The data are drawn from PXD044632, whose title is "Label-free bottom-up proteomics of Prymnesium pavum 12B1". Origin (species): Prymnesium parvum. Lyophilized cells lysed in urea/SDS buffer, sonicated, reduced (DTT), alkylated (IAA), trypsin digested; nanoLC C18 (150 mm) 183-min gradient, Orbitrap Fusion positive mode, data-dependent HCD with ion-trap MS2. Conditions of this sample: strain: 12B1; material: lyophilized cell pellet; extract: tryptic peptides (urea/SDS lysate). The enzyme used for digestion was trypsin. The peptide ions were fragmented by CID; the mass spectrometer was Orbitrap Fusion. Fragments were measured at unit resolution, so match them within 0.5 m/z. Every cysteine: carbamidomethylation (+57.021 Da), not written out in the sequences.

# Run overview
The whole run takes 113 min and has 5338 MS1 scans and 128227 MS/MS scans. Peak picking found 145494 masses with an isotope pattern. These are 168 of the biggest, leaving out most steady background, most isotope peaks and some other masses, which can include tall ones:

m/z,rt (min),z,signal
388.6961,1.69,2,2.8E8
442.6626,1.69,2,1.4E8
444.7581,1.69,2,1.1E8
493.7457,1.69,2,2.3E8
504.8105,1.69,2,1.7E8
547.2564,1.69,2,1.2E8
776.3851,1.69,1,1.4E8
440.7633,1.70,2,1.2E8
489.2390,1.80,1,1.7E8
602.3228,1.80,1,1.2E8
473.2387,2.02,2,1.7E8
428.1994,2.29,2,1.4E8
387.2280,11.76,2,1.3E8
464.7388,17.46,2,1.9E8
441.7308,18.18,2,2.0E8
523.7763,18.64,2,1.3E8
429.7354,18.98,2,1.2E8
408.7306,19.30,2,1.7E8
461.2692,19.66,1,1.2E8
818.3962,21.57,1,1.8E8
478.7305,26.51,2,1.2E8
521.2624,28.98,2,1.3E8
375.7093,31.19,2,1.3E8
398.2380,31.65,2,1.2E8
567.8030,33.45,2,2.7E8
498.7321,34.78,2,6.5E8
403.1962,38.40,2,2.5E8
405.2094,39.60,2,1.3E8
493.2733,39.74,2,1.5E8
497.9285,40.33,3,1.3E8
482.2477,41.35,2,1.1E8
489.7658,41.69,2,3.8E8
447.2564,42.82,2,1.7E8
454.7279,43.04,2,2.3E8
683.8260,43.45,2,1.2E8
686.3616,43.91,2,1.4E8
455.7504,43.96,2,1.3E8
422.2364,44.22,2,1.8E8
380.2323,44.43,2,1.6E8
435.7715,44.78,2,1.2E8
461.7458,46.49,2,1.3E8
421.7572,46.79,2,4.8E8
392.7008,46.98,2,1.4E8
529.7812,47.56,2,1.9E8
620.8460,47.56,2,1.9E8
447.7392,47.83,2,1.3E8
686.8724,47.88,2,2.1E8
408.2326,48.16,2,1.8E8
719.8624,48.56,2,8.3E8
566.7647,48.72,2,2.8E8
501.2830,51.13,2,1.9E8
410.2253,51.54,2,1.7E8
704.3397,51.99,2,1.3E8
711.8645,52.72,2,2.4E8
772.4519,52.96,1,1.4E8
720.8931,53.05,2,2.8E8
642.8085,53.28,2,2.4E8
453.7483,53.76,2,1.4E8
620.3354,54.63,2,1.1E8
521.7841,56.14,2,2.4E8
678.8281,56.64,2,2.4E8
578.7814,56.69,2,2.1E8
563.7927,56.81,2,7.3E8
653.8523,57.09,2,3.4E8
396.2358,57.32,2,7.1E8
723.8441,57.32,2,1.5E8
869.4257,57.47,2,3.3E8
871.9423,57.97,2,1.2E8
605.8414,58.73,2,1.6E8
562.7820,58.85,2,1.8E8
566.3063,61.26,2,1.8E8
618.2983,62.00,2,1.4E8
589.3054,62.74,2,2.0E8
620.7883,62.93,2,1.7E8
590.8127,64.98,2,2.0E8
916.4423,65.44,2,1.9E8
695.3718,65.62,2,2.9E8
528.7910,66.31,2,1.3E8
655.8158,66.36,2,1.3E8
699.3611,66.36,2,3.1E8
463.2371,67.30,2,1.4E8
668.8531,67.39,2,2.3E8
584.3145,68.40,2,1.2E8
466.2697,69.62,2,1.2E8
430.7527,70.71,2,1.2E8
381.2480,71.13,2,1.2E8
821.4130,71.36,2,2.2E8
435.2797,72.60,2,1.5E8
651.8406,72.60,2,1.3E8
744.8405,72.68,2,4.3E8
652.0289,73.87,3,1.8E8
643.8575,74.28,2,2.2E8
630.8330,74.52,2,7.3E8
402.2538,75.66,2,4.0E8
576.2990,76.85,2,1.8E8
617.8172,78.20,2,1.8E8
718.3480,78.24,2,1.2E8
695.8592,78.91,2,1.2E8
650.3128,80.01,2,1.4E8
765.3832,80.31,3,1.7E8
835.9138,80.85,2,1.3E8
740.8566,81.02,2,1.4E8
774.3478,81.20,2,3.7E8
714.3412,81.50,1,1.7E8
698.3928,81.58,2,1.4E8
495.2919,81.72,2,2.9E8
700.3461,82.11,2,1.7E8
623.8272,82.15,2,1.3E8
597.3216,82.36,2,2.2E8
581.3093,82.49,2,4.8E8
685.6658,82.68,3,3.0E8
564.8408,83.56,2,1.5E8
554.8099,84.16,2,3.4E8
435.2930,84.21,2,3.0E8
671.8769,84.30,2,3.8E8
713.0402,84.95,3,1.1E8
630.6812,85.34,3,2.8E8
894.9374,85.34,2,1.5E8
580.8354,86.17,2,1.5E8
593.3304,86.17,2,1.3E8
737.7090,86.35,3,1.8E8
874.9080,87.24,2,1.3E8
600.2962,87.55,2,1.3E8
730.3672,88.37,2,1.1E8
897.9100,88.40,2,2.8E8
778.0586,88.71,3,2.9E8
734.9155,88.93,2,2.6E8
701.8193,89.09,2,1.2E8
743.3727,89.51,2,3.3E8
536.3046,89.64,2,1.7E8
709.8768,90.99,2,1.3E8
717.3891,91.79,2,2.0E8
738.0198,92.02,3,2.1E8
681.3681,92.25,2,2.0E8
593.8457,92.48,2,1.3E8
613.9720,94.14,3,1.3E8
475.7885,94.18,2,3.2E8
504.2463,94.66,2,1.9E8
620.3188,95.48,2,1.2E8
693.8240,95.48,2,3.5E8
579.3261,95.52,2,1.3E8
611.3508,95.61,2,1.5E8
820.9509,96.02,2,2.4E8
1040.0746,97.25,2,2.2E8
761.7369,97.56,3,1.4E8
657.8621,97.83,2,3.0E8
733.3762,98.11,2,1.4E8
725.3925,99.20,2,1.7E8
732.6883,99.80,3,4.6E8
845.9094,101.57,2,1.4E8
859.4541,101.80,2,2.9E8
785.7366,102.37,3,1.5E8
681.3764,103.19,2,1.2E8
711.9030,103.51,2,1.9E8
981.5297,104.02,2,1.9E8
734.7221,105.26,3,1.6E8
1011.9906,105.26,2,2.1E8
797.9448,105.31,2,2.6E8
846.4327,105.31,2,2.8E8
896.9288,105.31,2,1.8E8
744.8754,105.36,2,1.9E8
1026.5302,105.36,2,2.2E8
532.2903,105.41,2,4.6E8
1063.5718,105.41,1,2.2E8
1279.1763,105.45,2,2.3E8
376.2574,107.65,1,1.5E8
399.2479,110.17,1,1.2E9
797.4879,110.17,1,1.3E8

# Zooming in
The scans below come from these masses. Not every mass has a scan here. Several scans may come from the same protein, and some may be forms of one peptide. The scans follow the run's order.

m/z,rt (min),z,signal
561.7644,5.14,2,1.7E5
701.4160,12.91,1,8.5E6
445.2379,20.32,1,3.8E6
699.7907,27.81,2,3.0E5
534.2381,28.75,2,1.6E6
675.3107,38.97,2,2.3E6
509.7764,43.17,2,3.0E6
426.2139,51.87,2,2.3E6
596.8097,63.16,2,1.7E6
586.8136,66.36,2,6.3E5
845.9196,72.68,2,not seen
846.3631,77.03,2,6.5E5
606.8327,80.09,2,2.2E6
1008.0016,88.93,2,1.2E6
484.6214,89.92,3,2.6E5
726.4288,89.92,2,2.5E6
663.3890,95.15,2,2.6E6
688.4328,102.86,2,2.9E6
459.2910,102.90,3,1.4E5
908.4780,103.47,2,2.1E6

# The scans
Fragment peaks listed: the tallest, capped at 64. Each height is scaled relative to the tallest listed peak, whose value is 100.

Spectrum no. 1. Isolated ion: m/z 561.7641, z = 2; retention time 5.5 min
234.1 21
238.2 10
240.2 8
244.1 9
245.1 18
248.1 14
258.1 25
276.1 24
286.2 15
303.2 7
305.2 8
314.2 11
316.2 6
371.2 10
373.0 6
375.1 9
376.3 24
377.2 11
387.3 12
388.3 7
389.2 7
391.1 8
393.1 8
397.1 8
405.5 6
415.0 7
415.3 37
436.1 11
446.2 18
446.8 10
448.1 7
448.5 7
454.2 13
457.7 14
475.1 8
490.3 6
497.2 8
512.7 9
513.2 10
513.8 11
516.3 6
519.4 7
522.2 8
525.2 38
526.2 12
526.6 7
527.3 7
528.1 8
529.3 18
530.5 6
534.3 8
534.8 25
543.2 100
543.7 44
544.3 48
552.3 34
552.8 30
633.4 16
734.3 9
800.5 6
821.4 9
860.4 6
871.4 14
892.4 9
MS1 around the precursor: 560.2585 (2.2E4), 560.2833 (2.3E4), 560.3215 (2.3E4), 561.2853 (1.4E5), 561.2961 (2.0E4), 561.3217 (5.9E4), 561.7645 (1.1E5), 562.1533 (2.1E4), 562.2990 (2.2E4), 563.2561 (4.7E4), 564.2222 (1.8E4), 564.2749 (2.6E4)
Marked peaks: 234.1 = y2 | 305.2 = y3 | 376.3 = y4 | 633.4 = y7 | 734.3 = y8 | 821.4 = y9 | 892.4 = y10 | 446.8 = y10^2 | 389.2 = b4 | 490.3 = b5 | 371.2 = b4-H2O | 543.2 = b6-H2O | 800.5 = b9-H2O | 871.4 = b10-H2O | 552.3 = precursor-H2O^2
Ranking:
  ETASTAGEAASK, probability 0.99

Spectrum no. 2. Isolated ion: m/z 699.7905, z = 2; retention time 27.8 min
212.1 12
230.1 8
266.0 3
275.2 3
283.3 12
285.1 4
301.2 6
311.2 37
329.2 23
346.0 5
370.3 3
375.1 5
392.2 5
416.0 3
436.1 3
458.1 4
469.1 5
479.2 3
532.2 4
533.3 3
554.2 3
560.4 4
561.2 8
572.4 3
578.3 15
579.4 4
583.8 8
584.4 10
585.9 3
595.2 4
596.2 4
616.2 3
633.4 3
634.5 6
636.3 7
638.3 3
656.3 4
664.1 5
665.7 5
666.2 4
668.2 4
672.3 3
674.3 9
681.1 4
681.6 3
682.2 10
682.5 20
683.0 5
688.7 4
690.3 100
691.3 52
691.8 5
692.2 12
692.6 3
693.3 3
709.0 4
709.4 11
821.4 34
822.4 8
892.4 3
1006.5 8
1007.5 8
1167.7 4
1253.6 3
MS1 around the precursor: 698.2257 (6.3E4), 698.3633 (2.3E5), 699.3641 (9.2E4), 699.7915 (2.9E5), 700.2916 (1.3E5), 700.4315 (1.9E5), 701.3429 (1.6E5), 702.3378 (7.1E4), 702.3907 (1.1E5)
Marked peaks: 392.2 = y4 | 690.3 = y7 | 821.4 = y8 | 1006.5 = y10 | 583.8 = y11^2 | 634.5 = y12^2 | 578.3 = b5 | 709.4 = b6 | 672.3 = y7-H2O | 375.1 = b3-H2O | 560.4 = b5-H2O | 561.2 = b5-NH3 | 579.4 = b5 iso1 | 691.3 = y7 iso1 | 822.4 = y8 iso1
Ranking:
  MTCNAMPNSSSAK, probability 0.99

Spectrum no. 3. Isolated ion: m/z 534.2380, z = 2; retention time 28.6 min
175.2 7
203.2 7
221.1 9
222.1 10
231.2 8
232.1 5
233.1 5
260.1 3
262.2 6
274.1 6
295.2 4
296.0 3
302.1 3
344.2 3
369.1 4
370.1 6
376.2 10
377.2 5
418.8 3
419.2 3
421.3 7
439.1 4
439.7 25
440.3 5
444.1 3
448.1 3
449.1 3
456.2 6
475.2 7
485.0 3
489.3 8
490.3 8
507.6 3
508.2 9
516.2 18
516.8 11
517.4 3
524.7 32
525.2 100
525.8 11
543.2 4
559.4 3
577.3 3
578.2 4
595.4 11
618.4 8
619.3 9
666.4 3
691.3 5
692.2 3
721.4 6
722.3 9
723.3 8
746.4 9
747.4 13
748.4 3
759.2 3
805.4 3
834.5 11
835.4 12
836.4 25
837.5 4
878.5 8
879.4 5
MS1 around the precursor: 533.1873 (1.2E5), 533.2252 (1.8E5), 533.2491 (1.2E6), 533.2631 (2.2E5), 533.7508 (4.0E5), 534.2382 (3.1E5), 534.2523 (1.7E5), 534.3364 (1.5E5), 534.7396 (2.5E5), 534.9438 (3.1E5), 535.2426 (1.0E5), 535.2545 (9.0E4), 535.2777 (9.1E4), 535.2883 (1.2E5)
Marked peaks: 175.2 = y1 | 274.1 = y2 | 421.3 = y3 | 508.2 = y4 | 595.4 = y5 | 490.3 = y4-H2O | 577.3 = y5-H2O | 456.2 = b5-NH3 | 543.2 = b6-NH3 | 619.3 = a7 | 525.2 = precursor-H2O^2
Ranking:
  QGDGDSSFVR, probability 0.99

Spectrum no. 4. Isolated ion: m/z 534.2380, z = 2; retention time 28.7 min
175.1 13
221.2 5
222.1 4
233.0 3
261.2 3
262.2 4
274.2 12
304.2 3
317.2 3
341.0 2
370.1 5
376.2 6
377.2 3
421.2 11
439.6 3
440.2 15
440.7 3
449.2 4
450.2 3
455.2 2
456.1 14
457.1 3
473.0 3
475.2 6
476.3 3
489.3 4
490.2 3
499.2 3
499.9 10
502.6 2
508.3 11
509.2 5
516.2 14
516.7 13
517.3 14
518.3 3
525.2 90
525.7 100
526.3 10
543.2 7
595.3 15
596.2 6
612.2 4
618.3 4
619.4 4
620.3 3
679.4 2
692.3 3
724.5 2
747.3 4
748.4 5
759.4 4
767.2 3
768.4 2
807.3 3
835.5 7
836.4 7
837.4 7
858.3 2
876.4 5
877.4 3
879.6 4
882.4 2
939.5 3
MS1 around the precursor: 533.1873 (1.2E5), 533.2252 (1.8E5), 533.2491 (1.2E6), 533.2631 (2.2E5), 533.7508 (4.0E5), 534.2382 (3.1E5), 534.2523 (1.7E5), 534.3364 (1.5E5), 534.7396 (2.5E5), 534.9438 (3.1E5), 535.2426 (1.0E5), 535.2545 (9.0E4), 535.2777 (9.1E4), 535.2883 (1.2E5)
Same precursor as scan 3 and at about the same time. Shared peaks include that scan's y1, y2, y3, y4 and y5.
Marked peaks: 175.1 = y1 | 274.2 = y2 | 421.2 = y3 | 508.3 = y4 | 595.3 = y5 | 882.4 = y8 | 692.3 = y6-H2O | 341.0 = b4-NH3 | 455.2 = b5-H2O | 456.1 = b5-NH3 | 543.2 = b6-NH3 | 876.4 = b9-NH3 | 525.2 = precursor-H2O^2 | 457.1 = b5-NH3 iso1 | 509.2 = y4 iso1 | 596.2 = y5 iso1 | 877.4 = b9-NH3 iso1
Ranking:
  QGDGDSSFVR, probability 0.99

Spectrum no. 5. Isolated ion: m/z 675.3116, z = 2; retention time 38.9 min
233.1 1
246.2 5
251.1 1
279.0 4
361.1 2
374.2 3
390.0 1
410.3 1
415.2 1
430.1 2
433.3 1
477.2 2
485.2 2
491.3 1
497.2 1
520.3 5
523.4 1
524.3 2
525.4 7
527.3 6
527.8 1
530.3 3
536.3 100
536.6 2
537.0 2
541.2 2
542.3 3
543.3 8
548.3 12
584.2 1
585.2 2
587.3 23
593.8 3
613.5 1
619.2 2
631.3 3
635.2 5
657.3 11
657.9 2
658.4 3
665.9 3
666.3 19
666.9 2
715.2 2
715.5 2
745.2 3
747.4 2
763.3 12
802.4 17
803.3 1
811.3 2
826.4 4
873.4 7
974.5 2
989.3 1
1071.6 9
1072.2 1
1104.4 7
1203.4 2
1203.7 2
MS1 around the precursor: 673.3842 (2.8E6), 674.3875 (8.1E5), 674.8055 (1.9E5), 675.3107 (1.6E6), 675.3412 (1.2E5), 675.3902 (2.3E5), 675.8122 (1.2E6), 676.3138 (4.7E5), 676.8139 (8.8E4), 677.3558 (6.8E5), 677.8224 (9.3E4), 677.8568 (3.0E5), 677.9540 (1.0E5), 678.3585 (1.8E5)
Marked peaks: 246.2 = y2 | 587.3 = y5 | 802.4 = y7 | 873.4 = y8 | 974.5 = y9 | 1071.6 = y10 | 536.3 = y10^2 | 593.8 = y11^2 | 279.0 = b2 | 477.2 = b4 | 548.3 = b5 | 635.2 = b6 | 763.3 = b7 | 1104.4 = b10 | 1203.4 = b11 | 527.3 = y10-H2O^2 | 530.3 = b5-H2O | 745.2 = b7-H2O | 520.3 = a5 | 666.3 = precursor-H2O^2 | 803.3 = y7 iso1
Ranking:
  YDPTASQPEDVK, probability 0.99

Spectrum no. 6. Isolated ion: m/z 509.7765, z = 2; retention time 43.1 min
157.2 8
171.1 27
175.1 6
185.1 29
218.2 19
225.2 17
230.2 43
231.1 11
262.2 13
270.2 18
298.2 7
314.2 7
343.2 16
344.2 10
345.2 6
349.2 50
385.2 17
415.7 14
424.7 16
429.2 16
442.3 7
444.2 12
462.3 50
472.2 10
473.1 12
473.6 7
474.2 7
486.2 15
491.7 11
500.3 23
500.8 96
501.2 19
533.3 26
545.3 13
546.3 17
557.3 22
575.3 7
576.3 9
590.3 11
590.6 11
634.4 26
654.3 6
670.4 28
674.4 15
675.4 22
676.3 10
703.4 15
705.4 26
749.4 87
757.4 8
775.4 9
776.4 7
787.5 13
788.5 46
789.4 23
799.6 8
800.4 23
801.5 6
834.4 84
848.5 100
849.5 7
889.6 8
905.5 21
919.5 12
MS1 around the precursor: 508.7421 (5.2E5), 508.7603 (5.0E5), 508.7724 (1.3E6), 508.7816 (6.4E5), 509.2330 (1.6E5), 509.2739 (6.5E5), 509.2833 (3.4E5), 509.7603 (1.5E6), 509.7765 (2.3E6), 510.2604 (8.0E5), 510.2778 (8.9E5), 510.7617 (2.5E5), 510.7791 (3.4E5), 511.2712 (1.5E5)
Marked peaks: 175.1 = y1 | 262.2 = y2 | 349.2 = y3 | 462.3 = y4 | 533.3 = y5 | 634.4 = y6 | 749.4 = y7 | 848.5 = y8 | 919.5 = y9 | 171.1 = b2 | 270.2 = b3 | 385.2 = b4 | 486.2 = b5 | 557.3 = b6 | 670.4 = b7 | 757.4 = b8 | 157.2 = y1-H2O | 444.2 = y4-H2O | 500.8 = precursor-H2O^2 | 849.5 = y8 iso1
Ranking:
  VAVDTALSSR, probability 0.99

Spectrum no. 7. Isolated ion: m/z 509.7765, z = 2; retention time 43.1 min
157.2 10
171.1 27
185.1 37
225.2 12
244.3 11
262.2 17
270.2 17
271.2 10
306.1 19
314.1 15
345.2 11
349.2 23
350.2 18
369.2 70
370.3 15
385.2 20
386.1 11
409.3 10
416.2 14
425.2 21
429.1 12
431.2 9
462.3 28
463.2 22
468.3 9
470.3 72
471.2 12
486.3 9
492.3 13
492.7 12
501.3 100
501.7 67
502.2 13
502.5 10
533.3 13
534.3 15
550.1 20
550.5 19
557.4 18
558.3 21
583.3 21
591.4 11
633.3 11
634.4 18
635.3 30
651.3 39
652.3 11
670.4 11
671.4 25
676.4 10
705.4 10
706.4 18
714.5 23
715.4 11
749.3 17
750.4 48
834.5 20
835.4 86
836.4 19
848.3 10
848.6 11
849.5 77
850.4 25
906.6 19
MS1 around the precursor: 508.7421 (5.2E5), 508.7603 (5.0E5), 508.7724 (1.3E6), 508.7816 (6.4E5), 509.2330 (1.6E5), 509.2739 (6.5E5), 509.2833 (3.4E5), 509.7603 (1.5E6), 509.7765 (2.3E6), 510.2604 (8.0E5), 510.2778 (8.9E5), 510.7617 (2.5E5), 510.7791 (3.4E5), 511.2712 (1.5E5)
Same precursor as scan 6 and at about the same time. Shared peaks include that scan's b7, y2, y3, y4, y5, y6, y7 and y8.
Marked peaks: 262.2 = y2 | 349.2 = y3 | 462.3 = y4 | 533.3 = y5 | 634.4 = y6 | 749.3 = y7 | 848.6 = y8 | 171.1 = b2 | 270.2 = b3 | 385.2 = b4 | 486.3 = b5 | 557.4 = b6 | 670.4 = b7 | 157.2 = y1-H2O | 468.3 = b5-H2O | 501.7 = precursor-NH3^2
Ranking:
  VAVDTALSSR, probability 0.99

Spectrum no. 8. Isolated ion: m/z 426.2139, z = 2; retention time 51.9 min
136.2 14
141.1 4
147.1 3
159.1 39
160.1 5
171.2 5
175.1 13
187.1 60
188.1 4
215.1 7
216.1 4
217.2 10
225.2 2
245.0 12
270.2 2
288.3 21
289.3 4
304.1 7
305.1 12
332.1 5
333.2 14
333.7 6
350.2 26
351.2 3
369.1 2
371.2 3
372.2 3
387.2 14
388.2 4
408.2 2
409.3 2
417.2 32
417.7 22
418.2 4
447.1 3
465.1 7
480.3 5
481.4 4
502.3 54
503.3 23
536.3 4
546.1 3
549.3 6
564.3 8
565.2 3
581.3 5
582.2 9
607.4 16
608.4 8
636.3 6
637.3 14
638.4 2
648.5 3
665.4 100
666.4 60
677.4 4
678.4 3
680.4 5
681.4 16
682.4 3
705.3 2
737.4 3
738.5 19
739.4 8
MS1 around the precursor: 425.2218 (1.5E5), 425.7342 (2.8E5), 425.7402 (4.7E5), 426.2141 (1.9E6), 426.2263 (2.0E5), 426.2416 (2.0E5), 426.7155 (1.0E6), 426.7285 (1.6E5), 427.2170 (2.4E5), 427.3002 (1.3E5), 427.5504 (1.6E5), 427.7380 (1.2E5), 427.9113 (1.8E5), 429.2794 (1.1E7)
Marked peaks: 175.1 = y1 | 288.3 = y2 | 387.2 = y3 | 502.3 = y4 | 665.4 = y5 | 333.2 = y5^2 | 187.1 = b2 | 350.2 = b3 | 564.3 = b5 | 677.4 = b6 | 332.1 = b3-H2O | 447.1 = b4-H2O | 159.1 = a2 | 536.3 = a5 | 417.2 = precursor-H2O^2 | 136.2 = immonium Y | 351.2 = b3 iso1 | 388.2 = y3 iso1 | 503.3 = y4 iso1 | 565.2 = b5 iso1
Ranking:
  DAYDVIR, probability 0.99

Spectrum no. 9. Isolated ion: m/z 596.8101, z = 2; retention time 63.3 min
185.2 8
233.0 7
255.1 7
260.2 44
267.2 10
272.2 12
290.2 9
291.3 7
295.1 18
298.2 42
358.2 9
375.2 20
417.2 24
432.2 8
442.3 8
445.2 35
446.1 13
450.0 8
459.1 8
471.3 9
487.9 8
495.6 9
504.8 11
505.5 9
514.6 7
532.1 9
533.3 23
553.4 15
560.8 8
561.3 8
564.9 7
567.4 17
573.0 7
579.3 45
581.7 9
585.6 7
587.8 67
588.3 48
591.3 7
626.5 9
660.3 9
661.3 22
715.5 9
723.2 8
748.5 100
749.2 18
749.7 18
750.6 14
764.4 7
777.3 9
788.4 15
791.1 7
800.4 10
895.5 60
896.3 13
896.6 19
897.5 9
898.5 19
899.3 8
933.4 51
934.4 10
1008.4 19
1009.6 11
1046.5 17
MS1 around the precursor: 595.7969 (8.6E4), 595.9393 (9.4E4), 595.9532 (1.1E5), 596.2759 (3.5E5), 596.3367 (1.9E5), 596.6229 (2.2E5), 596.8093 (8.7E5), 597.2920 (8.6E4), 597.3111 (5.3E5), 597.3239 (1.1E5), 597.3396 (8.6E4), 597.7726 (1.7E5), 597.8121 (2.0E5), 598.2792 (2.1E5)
Marked peaks: 260.2 = y2 | 375.2 = y3 | 533.3 = y5 | 267.2 = y5^2 | 661.3 = y6 | 748.5 = y7 | 895.5 = y8 | 1008.4 = y9 | 504.8 = y9^2 | 553.4 = y10^2 | 185.2 = b2 | 298.2 = b3 | 445.2 = b4 | 532.1 = b5 | 660.3 = b6 | 933.4 = b9 | 1046.5 = b10 | 358.2 = y3-NH3 | 800.4 = b8-H2O | 417.2 = a4 | 587.8 = precursor-H2O^2 | 934.4 = b9 iso1 | 1009.6 = y9 iso1
Ranking:
  SPLFSQSADIK, probability 0.99

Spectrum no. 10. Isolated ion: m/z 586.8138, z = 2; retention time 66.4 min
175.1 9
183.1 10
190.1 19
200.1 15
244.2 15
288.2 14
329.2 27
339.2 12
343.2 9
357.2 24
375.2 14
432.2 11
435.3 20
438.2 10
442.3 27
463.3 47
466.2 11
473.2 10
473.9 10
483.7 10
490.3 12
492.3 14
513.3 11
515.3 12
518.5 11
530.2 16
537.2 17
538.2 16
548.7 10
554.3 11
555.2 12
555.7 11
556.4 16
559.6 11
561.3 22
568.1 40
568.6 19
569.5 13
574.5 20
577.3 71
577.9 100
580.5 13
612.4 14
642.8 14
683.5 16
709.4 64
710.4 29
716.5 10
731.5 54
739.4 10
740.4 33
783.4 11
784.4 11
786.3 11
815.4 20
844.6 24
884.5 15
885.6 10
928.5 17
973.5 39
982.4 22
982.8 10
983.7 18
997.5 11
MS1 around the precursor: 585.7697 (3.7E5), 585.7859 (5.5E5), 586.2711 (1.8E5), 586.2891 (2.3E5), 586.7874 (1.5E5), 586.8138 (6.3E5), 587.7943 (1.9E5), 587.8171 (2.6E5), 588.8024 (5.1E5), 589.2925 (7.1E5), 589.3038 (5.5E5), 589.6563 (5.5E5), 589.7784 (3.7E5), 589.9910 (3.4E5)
Marked peaks: 175.1 = y1 | 288.2 = y2 | 375.2 = y3 | 490.3 = y4 | 561.3 = y5 | 731.5 = y7 | 844.6 = y8 | 973.5 = y9 | 200.1 = b2 | 329.2 = b3 | 442.3 = b4 | 612.4 = b6 | 683.5 = b7 | 183.1 = b2-NH3 | 357.2 = y3-H2O or y7-H2O^2 | 577.9 = precursor-H2O^2
Ranking:
  AQEIGLADSLR, probability 0.99

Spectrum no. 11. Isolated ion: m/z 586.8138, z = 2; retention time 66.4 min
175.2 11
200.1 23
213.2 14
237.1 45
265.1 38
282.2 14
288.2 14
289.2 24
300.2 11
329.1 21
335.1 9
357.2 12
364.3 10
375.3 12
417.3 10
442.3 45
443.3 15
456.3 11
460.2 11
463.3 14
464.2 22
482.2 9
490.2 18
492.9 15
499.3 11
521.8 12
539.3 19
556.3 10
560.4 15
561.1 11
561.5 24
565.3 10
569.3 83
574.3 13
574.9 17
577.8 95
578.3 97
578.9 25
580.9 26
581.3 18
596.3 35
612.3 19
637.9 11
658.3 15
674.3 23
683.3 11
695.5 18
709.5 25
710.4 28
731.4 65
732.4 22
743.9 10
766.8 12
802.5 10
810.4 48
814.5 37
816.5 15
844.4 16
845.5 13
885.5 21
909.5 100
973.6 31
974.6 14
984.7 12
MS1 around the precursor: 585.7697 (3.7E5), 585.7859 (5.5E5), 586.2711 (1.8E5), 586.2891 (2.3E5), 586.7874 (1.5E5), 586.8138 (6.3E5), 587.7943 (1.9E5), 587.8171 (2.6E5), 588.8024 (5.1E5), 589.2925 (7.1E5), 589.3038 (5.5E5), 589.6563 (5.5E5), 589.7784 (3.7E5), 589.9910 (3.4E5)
The same precursor as scan 10 and at about the same time. The peaks in common include scan 10's y1, y2, y3, y4, y5, y7, y8 and y9.
Marked peaks: 175.2 = y1 | 288.2 = y2 | 375.3 = y3 | 490.2 = y4 | 561.5 = y5 | 674.3 = y6 | 731.4 = y7 | 844.4 = y8 | 973.6 = y9 | 200.1 = b2 | 329.1 = b3 | 442.3 = b4 | 499.3 = b5 | 612.3 = b6 | 683.3 = b7 | 885.5 = b9 | 357.2 = y3-H2O or y7-H2O^2 | 577.8 = precursor-H2O^2 | 443.3 = b4 iso1 | 732.4 = y7 iso1 | 974.6 = y9 iso1
Ranking:
  AQEIGLADSLR, probability 0.99

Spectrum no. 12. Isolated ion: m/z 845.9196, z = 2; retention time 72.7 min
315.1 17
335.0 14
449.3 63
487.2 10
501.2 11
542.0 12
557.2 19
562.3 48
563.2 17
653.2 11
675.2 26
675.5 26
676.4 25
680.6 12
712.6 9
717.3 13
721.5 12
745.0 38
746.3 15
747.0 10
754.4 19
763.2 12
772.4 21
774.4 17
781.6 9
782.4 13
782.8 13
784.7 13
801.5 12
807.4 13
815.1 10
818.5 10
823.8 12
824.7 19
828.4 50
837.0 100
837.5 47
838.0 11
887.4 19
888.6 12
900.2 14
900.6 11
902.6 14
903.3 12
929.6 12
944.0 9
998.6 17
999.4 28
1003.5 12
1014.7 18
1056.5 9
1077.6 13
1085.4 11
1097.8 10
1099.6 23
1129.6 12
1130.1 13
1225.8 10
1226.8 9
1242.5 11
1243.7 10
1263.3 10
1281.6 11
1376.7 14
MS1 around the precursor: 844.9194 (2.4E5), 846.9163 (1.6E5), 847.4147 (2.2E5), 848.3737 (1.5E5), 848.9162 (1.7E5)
Marked peaks: 335.0 = y2 | 449.3 = y3 | 562.3 = y4 | 675.2 = y5 | 774.4 = y6 | 902.6 = y7 | 1003.5 = y8 | 1376.7 = y11 | 315.1 = b3 | 1129.6 = b10 | 1242.5 = b11 | 557.2 = b5-NH3 | 772.4 = b7-NH3 | 999.4 = b9-NH3 | 837.0 = precursor-H2O^2 | 563.2 = y4 iso1 | 1243.7 = b11 iso1
Ranking:
  QSVQMNTQVLINCR, probability 0.99

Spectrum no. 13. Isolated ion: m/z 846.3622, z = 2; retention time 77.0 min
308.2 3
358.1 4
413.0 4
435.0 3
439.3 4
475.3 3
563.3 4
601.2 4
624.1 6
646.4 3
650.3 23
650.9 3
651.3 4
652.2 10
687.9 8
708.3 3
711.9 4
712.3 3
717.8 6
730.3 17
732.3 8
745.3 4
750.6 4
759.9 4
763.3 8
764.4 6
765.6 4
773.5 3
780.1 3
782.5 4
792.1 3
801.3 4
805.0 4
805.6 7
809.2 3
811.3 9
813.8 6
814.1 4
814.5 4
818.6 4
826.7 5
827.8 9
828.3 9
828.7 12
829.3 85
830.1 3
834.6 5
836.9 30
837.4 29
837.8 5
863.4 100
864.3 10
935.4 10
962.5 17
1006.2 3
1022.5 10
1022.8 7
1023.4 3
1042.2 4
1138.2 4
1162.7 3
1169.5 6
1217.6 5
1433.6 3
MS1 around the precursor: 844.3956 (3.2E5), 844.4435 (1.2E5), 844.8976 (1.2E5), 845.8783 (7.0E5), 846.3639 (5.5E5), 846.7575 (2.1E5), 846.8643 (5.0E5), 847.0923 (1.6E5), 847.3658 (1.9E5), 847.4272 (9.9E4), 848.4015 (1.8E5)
Marked peaks: 475.3 = y3 | 863.4 = y6 | 962.5 = y7 | 1162.7 = y9 | 687.9 = y11^2 | 601.2 = b6 | 730.3 = b7 | 829.3 = b8 | 1217.6 = b11 | 712.3 = b7-H2O | 811.3 = b8-H2O | 801.3 = a8 | 837.4 = precursor-H2O^2 | 864.3 = y6 iso1
Ranking:
  SDDPDAEVPQYNWR, probability 0.99

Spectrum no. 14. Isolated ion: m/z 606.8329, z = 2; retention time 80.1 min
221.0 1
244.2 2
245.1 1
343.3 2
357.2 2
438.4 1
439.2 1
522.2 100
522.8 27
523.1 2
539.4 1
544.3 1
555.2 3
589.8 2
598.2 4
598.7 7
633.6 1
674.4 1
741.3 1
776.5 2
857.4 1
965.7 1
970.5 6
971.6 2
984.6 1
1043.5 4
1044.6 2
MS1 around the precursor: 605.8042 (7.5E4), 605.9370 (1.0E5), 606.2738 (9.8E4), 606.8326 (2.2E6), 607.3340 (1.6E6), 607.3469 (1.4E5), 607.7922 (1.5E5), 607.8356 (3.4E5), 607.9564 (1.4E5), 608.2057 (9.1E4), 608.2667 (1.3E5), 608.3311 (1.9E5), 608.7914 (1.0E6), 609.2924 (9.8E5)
Marked peaks: 244.2 = y2 | 522.2 = y10^2
Ranking:
  AVPGLTMGEIPK, probability 0.90

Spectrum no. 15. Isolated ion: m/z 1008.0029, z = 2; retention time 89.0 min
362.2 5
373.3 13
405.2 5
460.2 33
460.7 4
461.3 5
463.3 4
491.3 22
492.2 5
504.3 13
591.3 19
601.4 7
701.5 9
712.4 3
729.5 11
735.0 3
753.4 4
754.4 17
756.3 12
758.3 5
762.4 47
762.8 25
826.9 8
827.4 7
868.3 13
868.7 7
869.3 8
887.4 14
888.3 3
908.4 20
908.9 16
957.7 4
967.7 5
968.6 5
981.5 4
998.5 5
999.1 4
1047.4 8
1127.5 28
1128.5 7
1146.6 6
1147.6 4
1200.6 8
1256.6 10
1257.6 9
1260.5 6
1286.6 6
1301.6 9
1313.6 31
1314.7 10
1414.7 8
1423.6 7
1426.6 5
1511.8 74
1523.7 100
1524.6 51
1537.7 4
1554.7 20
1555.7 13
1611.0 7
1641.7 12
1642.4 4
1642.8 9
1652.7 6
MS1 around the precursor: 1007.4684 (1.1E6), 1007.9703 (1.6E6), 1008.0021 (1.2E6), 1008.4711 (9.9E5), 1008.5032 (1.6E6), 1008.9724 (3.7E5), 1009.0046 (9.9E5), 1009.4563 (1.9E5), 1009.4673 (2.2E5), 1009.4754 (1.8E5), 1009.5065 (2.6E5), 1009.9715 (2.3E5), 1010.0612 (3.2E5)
Marked peaks: 729.5 = y6 | 957.7 = y8 | 1200.6 = y11 | 1301.6 = y12 | 1511.8 = y14 | 756.3 = y14^2 | 1611.0 = y15 | 887.4 = y16^2 | 405.2 = b4 | 1286.6 = b13 | 373.3 = y3-H2O | 712.4 = y6-NH3 | 827.4 = y7-NH3 | 504.3 = y4 or b5 | 999.1 = precursor-H2O^2
Ranking:
  SPGYVPLTGGELDQPLSER, probability 0.95

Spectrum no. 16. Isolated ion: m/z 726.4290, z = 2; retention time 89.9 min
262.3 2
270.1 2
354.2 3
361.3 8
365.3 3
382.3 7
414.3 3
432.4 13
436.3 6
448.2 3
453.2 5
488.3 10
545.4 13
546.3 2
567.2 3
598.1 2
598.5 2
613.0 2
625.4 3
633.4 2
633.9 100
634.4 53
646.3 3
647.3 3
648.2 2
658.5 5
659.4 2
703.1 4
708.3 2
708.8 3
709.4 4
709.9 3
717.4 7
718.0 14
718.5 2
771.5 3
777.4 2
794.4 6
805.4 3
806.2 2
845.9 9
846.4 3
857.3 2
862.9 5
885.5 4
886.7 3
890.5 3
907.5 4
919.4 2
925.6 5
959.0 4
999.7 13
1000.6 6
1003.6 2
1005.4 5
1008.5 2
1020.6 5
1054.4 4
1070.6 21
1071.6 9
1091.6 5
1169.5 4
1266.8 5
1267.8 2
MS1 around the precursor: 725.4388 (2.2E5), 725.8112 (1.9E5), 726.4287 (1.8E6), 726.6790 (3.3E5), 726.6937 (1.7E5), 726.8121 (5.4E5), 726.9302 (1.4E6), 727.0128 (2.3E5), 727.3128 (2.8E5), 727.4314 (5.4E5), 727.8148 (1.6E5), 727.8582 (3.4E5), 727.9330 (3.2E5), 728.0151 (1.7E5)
Marked peaks: 361.3 = y3 | 432.4 = y4 | 545.4 = y5 | 658.5 = y6 | 999.7 = y9 | 1070.6 = y10 | 1266.8 = y12 | 633.9 = y12^2 | 382.3 = b4 | 453.2 = b5 | 567.2 = b6 | 794.4 = b8 | 907.5 = b9 | 1020.6 = b10 | 1091.6 = b11 | 414.3 = y4-H2O | 365.3 = b4-NH3 | 436.3 = b5-NH3 | 777.4 = b8-NH3 | 890.5 = b9-NH3 | 1003.6 = b10-NH3 | 354.2 = a4 | 546.3 = y5 iso1 | 659.4 = y6 iso1 | 1000.6 = y9 iso1 | 1071.6 = y10 iso1 | 1267.8 = y12 iso1
Ranking:
  ANPVANNLIIATIK, probability 0.99

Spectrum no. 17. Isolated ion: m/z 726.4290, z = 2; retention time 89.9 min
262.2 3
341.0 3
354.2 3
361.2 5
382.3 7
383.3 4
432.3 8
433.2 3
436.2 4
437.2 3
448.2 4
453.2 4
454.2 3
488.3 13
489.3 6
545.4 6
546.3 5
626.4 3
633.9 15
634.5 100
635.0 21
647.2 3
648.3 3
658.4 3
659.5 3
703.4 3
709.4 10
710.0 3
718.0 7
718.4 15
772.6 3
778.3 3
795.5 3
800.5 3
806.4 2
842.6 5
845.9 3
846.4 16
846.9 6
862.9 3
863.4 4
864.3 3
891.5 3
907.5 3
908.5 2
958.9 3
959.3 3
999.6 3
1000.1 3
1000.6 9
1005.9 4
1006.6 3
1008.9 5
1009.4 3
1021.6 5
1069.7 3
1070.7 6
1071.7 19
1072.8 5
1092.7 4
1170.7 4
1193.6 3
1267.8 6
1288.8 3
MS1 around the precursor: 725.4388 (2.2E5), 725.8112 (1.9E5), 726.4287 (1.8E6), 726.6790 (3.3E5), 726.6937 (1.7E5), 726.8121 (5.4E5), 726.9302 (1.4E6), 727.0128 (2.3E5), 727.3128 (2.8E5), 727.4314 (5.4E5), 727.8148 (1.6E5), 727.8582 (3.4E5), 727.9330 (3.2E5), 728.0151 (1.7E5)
Same precursor as scan 16 and at about the same time. Shared peaks include that scan's b9, y3, y4, y5, y6, y9, y10 and y12^2.
Marked peaks: 361.2 = y3 | 432.3 = y4 | 545.4 = y5 | 658.4 = y6 | 999.6 = y9 | 1070.7 = y10 | 633.9 = y12^2 | 382.3 = b4 | 453.2 = b5 | 907.5 = b9 | 436.2 = b5-NH3 | 1288.8 = b13-NH3 | 354.2 = a4 | 433.2 = y4 iso1
Ranking:
  ANPVANNLIIATIK, probability 0.90

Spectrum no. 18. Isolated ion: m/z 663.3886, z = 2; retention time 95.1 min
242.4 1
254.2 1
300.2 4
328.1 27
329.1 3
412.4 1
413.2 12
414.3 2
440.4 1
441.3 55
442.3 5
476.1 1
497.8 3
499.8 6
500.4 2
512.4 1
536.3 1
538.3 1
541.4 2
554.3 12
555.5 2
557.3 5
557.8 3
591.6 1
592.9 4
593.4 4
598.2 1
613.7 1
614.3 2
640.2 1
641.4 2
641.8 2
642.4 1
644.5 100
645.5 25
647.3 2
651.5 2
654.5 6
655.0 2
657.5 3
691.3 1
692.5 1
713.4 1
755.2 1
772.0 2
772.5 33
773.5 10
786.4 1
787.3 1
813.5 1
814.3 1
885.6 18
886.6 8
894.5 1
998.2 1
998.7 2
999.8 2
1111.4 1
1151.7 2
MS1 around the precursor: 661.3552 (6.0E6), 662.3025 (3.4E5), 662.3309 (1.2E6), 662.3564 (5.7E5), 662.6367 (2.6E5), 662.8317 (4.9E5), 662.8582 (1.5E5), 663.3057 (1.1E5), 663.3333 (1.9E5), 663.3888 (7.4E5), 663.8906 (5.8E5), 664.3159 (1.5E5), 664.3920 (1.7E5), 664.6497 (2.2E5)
Marked peaks: none made
Ranking: no confident match

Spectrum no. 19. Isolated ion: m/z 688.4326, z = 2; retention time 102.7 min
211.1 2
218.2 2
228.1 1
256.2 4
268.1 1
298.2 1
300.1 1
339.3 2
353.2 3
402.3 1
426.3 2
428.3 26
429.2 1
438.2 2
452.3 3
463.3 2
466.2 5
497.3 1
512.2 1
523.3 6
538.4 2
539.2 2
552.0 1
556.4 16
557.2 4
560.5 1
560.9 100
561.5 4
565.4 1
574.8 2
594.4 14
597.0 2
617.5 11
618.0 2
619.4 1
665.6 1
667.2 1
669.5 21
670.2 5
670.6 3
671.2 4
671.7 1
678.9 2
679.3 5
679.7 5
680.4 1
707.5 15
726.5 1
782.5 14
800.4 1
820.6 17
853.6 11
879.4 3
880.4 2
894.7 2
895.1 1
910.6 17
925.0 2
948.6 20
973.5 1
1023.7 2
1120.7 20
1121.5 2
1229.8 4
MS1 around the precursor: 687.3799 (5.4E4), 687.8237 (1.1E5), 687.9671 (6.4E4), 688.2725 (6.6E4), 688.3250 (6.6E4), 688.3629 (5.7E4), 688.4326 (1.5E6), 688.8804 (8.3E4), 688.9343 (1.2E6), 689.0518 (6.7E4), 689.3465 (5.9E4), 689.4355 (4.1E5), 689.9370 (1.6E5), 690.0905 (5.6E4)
Marked peaks: 218.2 = y2 | 428.3 = y4 | 556.4 = y5 | 669.5 = y6 | 782.5 = y7 | 853.6 = y8 | 910.6 = y9 | 1023.7 = y10 | 1120.7 = y11 | 560.9 = y11^2 | 617.5 = y12^2 | 256.2 = b3 | 353.2 = b4 | 466.2 = b5 | 523.3 = b6 | 594.4 = b7 | 707.5 = b8 | 820.6 = b9 | 948.6 = b10 | 1229.8 = b13 | 429.2 = y4 iso1 | 557.2 = y5 iso1
Ranking:
  AALPIGAIIQPLAK, probability 0.99

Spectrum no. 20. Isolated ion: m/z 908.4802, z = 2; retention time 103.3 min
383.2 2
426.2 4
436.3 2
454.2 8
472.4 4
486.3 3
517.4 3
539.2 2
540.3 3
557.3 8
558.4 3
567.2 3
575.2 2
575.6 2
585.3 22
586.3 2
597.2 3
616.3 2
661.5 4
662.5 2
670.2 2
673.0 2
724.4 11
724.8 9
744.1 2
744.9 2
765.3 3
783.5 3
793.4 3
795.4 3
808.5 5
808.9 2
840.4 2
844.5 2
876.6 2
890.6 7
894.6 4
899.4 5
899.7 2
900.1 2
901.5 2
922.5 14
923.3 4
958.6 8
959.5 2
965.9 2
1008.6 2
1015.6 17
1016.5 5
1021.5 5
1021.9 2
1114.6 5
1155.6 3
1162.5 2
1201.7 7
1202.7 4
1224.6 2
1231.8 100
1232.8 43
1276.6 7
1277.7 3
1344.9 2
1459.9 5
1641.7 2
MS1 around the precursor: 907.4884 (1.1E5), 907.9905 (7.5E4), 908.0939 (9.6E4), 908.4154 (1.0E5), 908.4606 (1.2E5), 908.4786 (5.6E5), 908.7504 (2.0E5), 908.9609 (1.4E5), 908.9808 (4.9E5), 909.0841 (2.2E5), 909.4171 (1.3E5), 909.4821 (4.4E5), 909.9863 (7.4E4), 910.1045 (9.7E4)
Marked peaks: 517.4 = y5 | 661.5 = y7 | 808.5 = y8 | 922.5 = y9 | 1231.8 = y12 | 1344.9 = y13 | 1459.9 = y14 | 472.4 = b5 | 585.3 = b6 | 795.4 = b8 | 894.6 = b9 | 1008.6 = b10 | 1155.6 = b11 | 876.6 = b9-H2O | 899.7 = precursor-H2O^2 | 662.5 = y7 iso1 | 1232.8 = y12 iso1
Ranking:
  AEGVDIPIVNFGSSGVVR, probability 0.99

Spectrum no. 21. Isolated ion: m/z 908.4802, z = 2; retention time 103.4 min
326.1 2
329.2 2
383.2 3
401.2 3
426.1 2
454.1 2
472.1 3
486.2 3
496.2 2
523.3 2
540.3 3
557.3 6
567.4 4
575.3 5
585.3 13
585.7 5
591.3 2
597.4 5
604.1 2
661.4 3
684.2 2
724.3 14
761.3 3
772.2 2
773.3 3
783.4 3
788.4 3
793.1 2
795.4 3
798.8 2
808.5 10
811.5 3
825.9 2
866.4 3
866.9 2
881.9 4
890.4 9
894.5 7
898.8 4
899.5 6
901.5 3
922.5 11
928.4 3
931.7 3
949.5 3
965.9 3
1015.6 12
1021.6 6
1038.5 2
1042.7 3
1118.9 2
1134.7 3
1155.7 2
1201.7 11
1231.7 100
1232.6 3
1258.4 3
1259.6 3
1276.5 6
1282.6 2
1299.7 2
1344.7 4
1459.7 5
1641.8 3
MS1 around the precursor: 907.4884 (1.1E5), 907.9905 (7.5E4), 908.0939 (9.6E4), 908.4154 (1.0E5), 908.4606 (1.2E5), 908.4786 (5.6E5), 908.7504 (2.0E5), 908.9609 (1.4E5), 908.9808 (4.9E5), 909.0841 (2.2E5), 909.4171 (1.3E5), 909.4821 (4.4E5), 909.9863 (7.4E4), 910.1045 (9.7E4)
The same precursor as scan 20 and at about the same time. The peaks in common include that scan's b8, b9, b11, y7, y8, y9, y12 and y13.
Marked peaks: 661.4 = y7 | 808.5 = y8 | 922.5 = y9 | 1021.6 = y10 | 1134.7 = y11 | 1231.7 = y12 | 1344.7 = y13 | 472.1 = b5 | 585.3 = b6 | 795.4 = b8 | 894.5 = b9 | 1155.7 = b11 | 1299.7 = b13 | 1641.8 = b17 | 567.4 = b6-H2O | 1282.6 = b13-NH3 | 329.2 = a4 | 557.3 = a6 | 899.5 = precursor-H2O^2 | 1232.6 = y12 iso1
Ranking:
  AEGVDIPIVNFGSSGVVR, probability 0.99

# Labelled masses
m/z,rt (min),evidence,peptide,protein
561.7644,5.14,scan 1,ETASTAGEAASK,Uncharacterized protein (A0AB34IUK6)
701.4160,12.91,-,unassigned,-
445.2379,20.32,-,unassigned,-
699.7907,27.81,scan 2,MTCNAMPNSSSAK,Protein transport protein SEC24 (A0AB34ISS6)
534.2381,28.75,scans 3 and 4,QGDGDSSFVR,Protein transport protein SEC24 (A0AB34ISS6)
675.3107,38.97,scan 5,YDPTASQPEDVK,MsrB domain-containing protein (A0AB34JS40)
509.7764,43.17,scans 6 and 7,VAVDTALSSR,Protein transport protein SEC24 (A0AB34ISS6)
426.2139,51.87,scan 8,DAYDVIR,Uncharacterized protein (A0AB34IUK6)
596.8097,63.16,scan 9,SPLFSQSADIK,Protein transport protein SEC24 (A0AB34ISS6)
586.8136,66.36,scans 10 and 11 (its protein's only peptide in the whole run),AQEIGLADSLR,LisH domain-containing protein ARMC9 (A0AB34JNC5) (rests on one peptide)
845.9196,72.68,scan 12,QSVQMNTQVLINCR,Small nuclear ribonucleoprotein Sm D2 (A0AB34IMQ6)
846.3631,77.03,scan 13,SDDPDAEVPQYNWR,Ribosome biogenesis protein NOP53 (A0AB34J1I6)
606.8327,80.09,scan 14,AVPGLTMGEIPK,MsrB domain-containing protein (A0AB34JS40)
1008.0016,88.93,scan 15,SPGYVPLTGGELDQPLSER,Protein transport protein SEC24 (A0AB34ISS6)
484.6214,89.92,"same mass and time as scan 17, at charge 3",ANPVANNLIIATIK,Uncharacterized protein (A0AB34IUK6)
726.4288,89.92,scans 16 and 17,ANPVANNLIIATIK,Uncharacterized protein (A0AB34IUK6)
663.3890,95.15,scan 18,unassigned,-
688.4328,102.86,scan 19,AALPIGAIIQPLAK,Protein transport protein SEC24 (A0AB34ISS6)
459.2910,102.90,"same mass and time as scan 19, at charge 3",AALPIGAIIQPLAK,Protein transport protein SEC24 (A0AB34ISS6)
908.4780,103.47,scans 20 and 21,AEGVDIPIVNFGSSGVVR,Protein transport protein SEC24 (A0AB34ISS6)

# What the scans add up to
- Scans 1, 8, 16 and 17: 3 peptides of Uncharacterized protein (AB1Y20_008690, A0AB34IUK6). These scans cover residues 82-93, 114-127 and 254-260 of its 299 residues.
- Scans 2, 3, 4, 6, 7, 9, 15, 19, 20 and 21: 7 peptides of Protein transport protein SEC24 (AB1Y20_007747, A0AB34ISS6). These scans cover residues 98-116, 173-185, 188-219, 638-647, 699-709 and 843-852 of its 881 residues.
- Scans 5 and 14: 2 peptides of MsrB domain-containing protein (AB1Y20_018734, A0AB34JS40). These scans cover residues 174-197 of its 197 residues.